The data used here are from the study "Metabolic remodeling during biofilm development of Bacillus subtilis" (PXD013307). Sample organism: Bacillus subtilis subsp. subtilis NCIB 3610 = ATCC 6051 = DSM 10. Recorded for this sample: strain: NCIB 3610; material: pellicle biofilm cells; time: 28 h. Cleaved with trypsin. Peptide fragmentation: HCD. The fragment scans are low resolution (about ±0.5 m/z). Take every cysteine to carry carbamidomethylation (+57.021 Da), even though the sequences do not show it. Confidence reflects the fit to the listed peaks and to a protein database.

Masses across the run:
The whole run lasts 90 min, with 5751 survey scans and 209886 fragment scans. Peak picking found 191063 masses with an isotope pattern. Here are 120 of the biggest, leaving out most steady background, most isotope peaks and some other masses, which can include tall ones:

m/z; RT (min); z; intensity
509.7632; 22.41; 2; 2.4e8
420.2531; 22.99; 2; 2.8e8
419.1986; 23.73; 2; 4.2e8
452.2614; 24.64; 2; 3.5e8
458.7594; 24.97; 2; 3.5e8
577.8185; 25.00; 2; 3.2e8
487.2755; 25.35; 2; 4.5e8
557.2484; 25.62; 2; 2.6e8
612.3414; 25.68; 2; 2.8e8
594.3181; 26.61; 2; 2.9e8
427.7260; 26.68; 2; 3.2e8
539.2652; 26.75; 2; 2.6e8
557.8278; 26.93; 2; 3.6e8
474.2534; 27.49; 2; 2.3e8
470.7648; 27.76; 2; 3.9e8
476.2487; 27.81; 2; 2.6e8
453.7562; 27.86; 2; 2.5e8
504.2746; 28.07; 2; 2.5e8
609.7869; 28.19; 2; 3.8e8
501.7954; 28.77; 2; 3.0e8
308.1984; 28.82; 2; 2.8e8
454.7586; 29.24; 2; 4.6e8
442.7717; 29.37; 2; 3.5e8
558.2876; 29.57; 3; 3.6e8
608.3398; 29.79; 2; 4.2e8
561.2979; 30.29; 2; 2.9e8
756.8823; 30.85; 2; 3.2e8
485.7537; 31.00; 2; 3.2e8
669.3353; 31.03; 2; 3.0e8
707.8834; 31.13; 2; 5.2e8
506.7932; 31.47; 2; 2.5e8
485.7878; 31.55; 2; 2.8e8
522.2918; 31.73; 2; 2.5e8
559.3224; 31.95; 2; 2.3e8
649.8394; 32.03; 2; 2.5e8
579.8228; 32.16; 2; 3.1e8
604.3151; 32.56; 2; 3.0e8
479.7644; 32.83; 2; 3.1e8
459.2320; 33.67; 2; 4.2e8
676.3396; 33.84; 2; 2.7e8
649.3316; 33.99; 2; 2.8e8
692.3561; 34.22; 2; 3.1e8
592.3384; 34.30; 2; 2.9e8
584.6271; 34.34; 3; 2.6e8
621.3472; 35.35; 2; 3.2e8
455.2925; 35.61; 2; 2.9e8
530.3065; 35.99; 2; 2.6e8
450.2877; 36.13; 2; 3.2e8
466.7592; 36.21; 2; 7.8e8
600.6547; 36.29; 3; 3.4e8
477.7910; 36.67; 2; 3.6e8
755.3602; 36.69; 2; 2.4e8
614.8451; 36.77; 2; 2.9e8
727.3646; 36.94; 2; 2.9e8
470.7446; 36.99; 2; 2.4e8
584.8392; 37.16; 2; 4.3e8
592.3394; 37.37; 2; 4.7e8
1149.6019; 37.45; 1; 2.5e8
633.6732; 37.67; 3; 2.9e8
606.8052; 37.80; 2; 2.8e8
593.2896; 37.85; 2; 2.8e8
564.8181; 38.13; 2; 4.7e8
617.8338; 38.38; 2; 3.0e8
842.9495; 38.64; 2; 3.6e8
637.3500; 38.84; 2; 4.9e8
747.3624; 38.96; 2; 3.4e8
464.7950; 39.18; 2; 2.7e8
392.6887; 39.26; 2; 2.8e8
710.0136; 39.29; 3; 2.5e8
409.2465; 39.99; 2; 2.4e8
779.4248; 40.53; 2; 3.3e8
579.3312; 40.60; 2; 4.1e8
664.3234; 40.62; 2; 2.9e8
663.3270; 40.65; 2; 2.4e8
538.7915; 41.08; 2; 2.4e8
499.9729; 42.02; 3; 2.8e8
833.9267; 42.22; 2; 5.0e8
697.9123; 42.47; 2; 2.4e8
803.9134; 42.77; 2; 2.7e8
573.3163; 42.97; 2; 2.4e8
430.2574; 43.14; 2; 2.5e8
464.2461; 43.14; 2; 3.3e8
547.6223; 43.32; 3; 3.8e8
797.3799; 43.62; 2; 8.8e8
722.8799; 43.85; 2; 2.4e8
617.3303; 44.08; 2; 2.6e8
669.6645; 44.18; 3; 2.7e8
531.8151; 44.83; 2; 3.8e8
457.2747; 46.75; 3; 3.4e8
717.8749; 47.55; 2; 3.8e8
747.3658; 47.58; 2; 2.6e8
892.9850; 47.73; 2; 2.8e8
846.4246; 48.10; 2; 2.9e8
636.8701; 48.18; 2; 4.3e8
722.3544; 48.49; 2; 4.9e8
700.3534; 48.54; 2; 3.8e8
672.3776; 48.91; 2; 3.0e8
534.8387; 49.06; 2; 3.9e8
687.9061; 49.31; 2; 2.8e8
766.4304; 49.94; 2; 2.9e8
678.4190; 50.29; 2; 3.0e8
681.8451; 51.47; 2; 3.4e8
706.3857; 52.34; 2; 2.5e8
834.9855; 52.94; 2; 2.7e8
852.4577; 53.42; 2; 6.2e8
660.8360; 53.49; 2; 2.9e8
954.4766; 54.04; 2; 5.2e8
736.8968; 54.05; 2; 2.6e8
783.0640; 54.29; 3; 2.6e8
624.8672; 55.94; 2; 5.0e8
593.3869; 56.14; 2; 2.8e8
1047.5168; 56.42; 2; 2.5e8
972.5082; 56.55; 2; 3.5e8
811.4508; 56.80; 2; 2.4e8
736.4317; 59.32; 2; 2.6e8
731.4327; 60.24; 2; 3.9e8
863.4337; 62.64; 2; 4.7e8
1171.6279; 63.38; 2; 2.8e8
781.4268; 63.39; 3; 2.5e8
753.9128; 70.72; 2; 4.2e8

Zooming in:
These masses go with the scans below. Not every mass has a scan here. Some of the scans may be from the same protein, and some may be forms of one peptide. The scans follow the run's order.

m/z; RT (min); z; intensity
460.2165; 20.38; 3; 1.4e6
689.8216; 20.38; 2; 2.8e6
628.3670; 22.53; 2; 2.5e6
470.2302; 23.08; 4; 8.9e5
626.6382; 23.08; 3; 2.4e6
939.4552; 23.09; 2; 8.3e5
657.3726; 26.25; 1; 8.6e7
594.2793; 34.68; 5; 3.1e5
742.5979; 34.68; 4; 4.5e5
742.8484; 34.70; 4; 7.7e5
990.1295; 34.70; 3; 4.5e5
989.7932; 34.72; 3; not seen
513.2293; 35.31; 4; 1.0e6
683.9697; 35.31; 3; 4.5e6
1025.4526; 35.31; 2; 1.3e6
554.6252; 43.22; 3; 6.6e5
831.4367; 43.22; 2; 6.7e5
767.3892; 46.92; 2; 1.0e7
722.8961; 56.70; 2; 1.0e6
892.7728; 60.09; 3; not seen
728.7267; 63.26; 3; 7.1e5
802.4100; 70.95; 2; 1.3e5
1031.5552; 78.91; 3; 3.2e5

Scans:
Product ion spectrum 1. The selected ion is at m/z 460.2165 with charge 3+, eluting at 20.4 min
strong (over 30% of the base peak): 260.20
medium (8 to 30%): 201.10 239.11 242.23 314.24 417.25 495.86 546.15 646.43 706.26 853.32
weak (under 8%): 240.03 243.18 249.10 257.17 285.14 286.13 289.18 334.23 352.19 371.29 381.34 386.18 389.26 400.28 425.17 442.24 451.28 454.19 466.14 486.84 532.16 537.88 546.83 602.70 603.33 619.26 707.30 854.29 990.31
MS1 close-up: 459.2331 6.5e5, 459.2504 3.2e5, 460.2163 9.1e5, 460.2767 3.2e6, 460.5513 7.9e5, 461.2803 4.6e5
Suggested sequence: SSITHFSSDQNR
Conf.: 99%
Source protein: Uncharacterized protein YddK (yddK, P96648)
Peaks accounted for:
260.20: a3
289.18: y2
389.26: b4
417.25: y3
495.86: y8(2+)
532.16: y4
546.15: y9(2+) or b10(2+)
619.26: y5
646.43: y11(2+)
706.26: y6
707.30: y6 13C
853.32: y7
854.29: y7 13C
990.31: y8

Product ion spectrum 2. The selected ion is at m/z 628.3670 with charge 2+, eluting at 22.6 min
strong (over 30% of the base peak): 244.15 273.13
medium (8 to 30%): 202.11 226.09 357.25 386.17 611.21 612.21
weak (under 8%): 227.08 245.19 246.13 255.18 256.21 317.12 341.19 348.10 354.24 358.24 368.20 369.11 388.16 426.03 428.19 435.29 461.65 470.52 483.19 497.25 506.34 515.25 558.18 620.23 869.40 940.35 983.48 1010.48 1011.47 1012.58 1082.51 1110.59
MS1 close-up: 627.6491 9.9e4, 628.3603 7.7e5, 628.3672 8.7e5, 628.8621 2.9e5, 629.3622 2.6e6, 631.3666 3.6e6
Suggested sequence: GESLKPLISSPK
Conf.: 30%
Source protein: Intracellular exo-alpha-(1->5)-L-arabinofuranosidase 1 (abfA, P94531), if the peptide is right
Peaks accounted for:
226.09: y2-H2O
244.15: y2
435.29: y8(2+)
497.25: b5-H2O
515.25: b5

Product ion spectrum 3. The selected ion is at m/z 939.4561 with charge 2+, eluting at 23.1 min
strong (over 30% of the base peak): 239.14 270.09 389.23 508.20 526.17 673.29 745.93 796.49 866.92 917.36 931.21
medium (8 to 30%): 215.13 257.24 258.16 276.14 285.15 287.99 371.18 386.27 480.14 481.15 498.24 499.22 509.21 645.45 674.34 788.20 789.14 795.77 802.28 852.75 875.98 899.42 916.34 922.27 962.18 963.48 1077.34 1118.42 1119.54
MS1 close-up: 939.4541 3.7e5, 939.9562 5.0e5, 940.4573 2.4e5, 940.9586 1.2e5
Against scan 1, this peptide measures about 499.27 Da heavier. Shifted by that mass: scan 1's y2 to 788.20 (y6 here), y3 to 916.34 (y7 here), y5 to 1118.42 (y9 here).
Suggested sequence: SSITHFSSDQNRELEK
Conf.: 99%
Source protein: Uncharacterized protein YddK (yddK, P96648)
Peaks accounted for:
258.16: y2-H2O
270.09: b3-H2O
276.14: y2
287.99: b3
371.18: b4-H2O or y3-H2O
389.23: y3 or b4
498.24: a5
508.20: b5-H2O
509.21: b5-H2O 13C
526.17: b5
673.29: b6
788.20: y6
795.77: y13(2+)
852.75: y14(2+)
899.42: y7-NH3
916.34: y7
931.21: parent-NH3(2+)
962.18: b9
1118.42: y9
1119.54: y9 13C

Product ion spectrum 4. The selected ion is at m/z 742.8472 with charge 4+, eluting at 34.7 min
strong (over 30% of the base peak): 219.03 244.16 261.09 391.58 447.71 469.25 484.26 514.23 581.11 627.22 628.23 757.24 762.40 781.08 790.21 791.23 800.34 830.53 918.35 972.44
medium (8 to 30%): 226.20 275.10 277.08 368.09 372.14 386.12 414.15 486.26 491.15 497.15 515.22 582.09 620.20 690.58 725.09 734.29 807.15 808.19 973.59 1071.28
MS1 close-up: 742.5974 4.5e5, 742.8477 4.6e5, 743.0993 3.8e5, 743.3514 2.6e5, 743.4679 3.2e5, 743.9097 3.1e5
Suggested sequence: NRNEIYKNEFVFNEFEHHETENK at M+1
Conf.: 50%
Lower-ranked matches: NRNEIYKNEFVFN[Deamidated]EFEHHETENK, 10%; NRNEIYKN[Deamidated]EFVFNEFEHHETENK, 10%; N[Deamidated]RNEIYKNEFVFNEFEHHETENK, 5%
Source protein: Uncharacterized protein YddK (yddK, P96648), if the peptide is right
Peaks accounted for (first sequence):
261.09: y2
368.09: b3-NH3
372.14: y3-H2O
447.71: y7(2+)
491.15: y4
497.15: b4-NH3
514.23: b4
515.22: b4 13C
581.11: b9(2+)
620.20: y5
627.22: b5
628.23: b5 13C
757.24: y6
781.08: y12(2+) or y18(3+)
790.21: b6
791.23: b6 13C
830.53: y13(2+)
918.35: b7

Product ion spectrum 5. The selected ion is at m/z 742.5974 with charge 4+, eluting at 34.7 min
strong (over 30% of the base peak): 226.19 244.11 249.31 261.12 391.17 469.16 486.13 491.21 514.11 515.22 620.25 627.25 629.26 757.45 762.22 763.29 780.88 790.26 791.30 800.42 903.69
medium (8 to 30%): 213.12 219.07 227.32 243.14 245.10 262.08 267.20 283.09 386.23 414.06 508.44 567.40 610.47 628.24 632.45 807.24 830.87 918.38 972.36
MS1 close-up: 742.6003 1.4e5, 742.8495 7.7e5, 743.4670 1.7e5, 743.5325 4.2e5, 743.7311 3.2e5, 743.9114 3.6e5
Suggested sequence: NRNEIYKNEFVFNEFEHHETENK
Conf.: 99%
Source protein: Uncharacterized protein YddK (yddK, P96648)
Peaks accounted for:
243.14: a2 or y2-H2O
261.12: y2
491.21: y4
514.11: b4
515.22: b4 13C
620.25: y5
627.25: b5
628.24: b5 13C
757.45: y6
780.88: y12(2+)
790.26: b6
791.30: b6 13C
830.87: y13(2+)
918.38: b7

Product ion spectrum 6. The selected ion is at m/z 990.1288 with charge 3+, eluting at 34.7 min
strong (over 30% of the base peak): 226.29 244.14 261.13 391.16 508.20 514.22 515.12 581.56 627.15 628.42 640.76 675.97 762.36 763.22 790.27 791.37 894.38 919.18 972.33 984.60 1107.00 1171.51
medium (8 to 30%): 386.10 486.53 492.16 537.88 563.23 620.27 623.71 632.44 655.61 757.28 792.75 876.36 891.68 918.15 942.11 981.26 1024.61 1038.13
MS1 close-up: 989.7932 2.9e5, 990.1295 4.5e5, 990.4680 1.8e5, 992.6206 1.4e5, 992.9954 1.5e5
Suggested sequence: NRNEIYKNEFVFNEFEHHETENK at M+1
Conf.: 30%
Lower-ranked matches: NRNEIYKN[Deamidated]EFVFNEFEHHETENK, 20%; NRN[Deamidated]EIYKNEFVFNEFEHHETENK, 20%; N[Deamidated]RNEIYKNEFVFNEFEHHETENK, 10%
Source protein: Uncharacterized protein YddK (yddK, P96648), if the peptide is right
Peaks accounted for (first sequence):
244.14: y2-NH3
261.13: y2
514.22: b4
581.56: b9(2+)
620.27: y5
627.15: b5
757.28: y6
790.27: b6
876.36: y7-H2O
894.38: y7
1171.51: y18(2+)

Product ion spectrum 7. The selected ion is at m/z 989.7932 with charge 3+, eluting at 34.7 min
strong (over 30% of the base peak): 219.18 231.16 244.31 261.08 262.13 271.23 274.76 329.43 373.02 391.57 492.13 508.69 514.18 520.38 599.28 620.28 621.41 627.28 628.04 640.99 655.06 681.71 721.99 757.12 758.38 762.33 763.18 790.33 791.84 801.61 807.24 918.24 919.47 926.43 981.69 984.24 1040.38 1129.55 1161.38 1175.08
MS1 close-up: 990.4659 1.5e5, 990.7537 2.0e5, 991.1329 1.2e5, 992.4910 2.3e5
The same neutral mass as scan 5, at another charge and at about the same time. Shared peaks include that scan's b4, b5, b6, y2 and y5.
Suggested sequence: NRNEIYKNEFVFNEFEHHETENK
Conf.: 90%
Source protein: Uncharacterized protein YddK (yddK, P96648)
Peaks accounted for:
261.08: y2
271.23: b2
514.18: b4
620.28: y5
627.28: b5
655.06: b10(2+)
790.33: b6

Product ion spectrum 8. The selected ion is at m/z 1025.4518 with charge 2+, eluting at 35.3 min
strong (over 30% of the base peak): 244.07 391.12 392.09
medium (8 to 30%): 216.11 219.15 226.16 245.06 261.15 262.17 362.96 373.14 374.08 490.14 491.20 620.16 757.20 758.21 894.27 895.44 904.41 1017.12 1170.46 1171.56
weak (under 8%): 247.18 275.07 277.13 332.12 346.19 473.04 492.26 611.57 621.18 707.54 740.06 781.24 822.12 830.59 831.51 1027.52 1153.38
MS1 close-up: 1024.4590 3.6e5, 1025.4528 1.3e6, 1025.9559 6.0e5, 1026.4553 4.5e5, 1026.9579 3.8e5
Against scan 5, the neutral mass is about 917.47 Da lighter. The peaks in common include that scan's y2, y4, y6 and y12(2+).
Suggested sequence: NEFVFNEFEHHETENK
Conf.: 99%
Source protein: Uncharacterized protein YddK (yddK, P96648)
Peaks accounted for:
216.11: a2
226.16: b2-H2O
244.07: b2
261.15: y2
373.14: b3-H2O or y3-NH3
374.08: b3-NH3
391.12: b3
392.09: b3 13C
490.14: b4
491.20: y4
492.26: y4 13C
620.16: y5 or b5-NH3
757.20: y6
758.21: y6 13C
781.24: y12(2+)
894.27: y7
1027.52: b8
1153.38: y9-NH3
1170.46: y9

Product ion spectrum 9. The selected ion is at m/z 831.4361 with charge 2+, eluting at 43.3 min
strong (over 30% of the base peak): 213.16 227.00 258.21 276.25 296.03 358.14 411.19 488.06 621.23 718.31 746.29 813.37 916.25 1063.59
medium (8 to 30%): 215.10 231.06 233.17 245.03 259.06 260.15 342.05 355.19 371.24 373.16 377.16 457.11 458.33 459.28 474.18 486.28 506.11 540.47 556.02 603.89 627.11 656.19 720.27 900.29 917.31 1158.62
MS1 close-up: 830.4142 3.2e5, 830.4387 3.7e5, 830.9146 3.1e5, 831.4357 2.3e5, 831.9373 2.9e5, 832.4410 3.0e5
Suggested sequence: KFLDELPVVDETEK
Conf.: 99%
Source protein: Uncharacterized protein YddK (yddK, P96648)
Peaks accounted for:
258.21: b2-H2O
276.25: y2 or b2
371.24: b3-H2O
377.16: y3
486.28: b4-H2O
506.11: y4
621.23: y5
718.31: a6
720.27: y6
746.29: b6
916.25: y8
917.31: y8 13C
1158.62: y10

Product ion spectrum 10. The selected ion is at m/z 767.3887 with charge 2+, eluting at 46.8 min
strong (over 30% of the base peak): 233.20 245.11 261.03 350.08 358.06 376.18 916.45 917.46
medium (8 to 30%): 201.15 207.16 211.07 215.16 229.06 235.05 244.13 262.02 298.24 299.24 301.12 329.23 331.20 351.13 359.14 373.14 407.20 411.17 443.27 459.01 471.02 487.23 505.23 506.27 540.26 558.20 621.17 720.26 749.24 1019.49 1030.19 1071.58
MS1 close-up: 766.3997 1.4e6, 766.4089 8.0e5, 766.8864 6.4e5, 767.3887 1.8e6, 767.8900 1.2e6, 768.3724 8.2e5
Against scan 9, the neutral mass is about 128.09 Da lighter. Shared peaks include that scan's y5, y6 and y8.
Suggested sequence: FLDELPVVDETEK
Conf.: 99%
Source protein: Uncharacterized protein YddK (yddK, P96648)
Peaks accounted for:
233.20: a2
261.03: b2
358.06: b3-H2O
376.18: b3
487.23: b4-H2O
505.23: b4
621.17: y5
720.26: y6
916.45: y8
917.46: y8 13C

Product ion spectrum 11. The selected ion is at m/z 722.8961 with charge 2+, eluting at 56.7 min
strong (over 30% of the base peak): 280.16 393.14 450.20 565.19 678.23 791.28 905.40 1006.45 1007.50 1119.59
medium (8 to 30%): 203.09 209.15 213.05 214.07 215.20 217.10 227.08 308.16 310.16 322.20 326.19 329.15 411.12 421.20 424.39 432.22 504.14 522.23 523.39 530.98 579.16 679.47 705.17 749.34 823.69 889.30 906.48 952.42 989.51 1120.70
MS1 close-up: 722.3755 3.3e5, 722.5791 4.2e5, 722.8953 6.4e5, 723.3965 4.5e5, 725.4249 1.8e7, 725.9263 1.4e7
Suggested sequence: EPVLTNIIDQFR
Conf.: 99%
Source protein: Uncharacterized protein YddK (yddK, P96648)
Peaks accounted for:
209.15: b2-H2O
227.08: b2
308.16: b3-H2O
322.20: y2
326.19: b3
411.12: a4
421.20: b4-H2O
432.22: y3-H2O
450.20: y3
522.23: b5-H2O
565.19: y4
678.23: y5
749.34: b7-H2O
791.28: y6
905.40: y7
906.48: y7 13C
989.51: y8-NH3
1006.45: y8
1007.50: y8 13C
1119.59: y9
1120.70: y9 13C

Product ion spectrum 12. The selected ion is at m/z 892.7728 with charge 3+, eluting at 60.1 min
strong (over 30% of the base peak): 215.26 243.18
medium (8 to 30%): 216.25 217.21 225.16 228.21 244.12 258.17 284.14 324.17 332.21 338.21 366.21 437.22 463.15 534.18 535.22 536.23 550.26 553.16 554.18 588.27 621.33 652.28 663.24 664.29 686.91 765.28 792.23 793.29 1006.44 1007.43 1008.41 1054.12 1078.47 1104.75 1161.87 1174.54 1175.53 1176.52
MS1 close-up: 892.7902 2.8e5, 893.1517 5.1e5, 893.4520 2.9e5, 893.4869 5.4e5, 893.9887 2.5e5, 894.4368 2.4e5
Suggested sequence: unidentified

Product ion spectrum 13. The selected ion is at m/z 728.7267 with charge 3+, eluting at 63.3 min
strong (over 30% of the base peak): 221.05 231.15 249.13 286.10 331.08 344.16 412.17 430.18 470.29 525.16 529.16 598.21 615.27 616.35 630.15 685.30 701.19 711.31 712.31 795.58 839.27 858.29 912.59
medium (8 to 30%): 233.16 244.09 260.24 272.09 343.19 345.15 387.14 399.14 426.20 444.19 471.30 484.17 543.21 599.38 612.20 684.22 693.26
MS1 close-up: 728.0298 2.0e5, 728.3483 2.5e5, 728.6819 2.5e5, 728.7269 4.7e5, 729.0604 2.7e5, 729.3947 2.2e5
Suggested sequence: FTLFSSSDTWDSVLKPILK
Conf.: 45%
Lower-ranked matches: FTLFSSSDTWDSVLKPLLK, 45%
Source protein: Uncharacterized N-acetyltransferase YdfB (ydfB, P96679)
Peaks accounted for (first sequence):
221.05: a2
249.13: b2
260.24: y2
470.29: y4
471.30: y4 13C
598.21: y5
693.26: y6-H2O
711.31: y6
712.31: y6 13C
858.29: b15(2+)

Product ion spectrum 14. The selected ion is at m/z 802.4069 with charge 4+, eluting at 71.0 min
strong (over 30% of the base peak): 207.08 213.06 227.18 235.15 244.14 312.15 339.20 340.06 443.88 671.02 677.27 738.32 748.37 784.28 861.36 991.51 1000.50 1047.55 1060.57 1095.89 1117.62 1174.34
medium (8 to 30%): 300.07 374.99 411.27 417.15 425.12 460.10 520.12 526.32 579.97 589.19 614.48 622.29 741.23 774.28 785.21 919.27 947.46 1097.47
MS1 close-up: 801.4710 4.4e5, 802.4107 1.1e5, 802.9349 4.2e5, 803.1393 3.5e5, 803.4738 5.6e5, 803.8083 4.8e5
Suggested sequence: not identified

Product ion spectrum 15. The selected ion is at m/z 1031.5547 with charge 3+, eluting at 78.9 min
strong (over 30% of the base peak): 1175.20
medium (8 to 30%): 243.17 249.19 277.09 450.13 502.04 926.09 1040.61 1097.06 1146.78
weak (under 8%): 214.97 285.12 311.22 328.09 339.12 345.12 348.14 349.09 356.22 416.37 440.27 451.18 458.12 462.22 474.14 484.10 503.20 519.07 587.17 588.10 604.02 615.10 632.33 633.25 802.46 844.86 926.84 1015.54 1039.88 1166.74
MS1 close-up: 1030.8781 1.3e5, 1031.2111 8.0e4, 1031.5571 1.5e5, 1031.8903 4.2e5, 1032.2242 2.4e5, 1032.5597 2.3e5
Suggested sequence: FEANGIIGVLLDYSREPVLTNIIDQFR
Conf.: 90%
Source protein: Uncharacterized protein YddK (yddK, P96648)
Peaks accounted for:
249.19: a2
277.09: b2
348.14: b3
450.13: y3
451.18: y3 13C
462.22: b4
502.04: b5-NH3
503.20: b5-NH3 13C
519.07: b5
632.33: b6
802.46: b8
926.09: y15(2+)
1039.88: y17(2+)
1097.06: y18(2+)

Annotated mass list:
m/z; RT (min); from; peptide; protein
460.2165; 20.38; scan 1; SSITHFSSDQNR; yddK
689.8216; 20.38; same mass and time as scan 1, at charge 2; SSITHFSSDQNR; yddK
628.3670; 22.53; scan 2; GESLKPLISSPK (only a guess); abfA, if the peptide is right
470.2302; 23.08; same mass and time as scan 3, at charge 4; SSITHFSSDQNRELEK; yddK
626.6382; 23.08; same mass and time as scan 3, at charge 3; SSITHFSSDQNRELEK; yddK
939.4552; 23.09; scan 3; SSITHFSSDQNRELEK; yddK
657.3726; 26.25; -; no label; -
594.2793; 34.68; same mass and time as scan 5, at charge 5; NRNEIYKNEFVFNEFEHHETENK; yddK
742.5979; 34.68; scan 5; NRNEIYKNEFVFNEFEHHETENK; yddK
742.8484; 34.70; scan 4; NRNEIYKNEFVFNEFEHHETENK at M+1 (only a guess); yddK, if the peptide is right
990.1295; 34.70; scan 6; NRNEIYKNEFVFNEFEHHETENK at M+1 (only a guess); yddK, if the peptide is right
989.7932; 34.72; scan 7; NRNEIYKNEFVFNEFEHHETENK; yddK
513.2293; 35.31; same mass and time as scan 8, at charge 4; NEFVFNEFEHHETENK; yddK
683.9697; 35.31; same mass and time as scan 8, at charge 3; NEFVFNEFEHHETENK; yddK
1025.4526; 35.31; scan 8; NEFVFNEFEHHETENK; yddK
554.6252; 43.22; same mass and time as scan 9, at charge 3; KFLDELPVVDETEK; yddK
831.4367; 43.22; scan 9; KFLDELPVVDETEK; yddK
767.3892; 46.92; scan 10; FLDELPVVDETEK; yddK
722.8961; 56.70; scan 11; EPVLTNIIDQFR; yddK
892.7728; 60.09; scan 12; no label; -
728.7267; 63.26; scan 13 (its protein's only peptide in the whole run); FTLFSSSDTWDSVLKPILK (I or L uncertain); ydfB (rests on one peptide)
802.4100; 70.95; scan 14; no label; -
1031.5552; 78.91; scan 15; FEANGIIGVLLDYSREPVLTNIIDQFR; yddK

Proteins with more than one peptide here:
- Scans 1, 3, 5, 7, 8, 9, 10, 11 and 15: 8 peptides of Uncharacterized protein YddK (yddK, P96648). These scans cover residues 9-35, 60-82 and 85-114 of its 266 residues. Scans 4 and 6 may belong here too.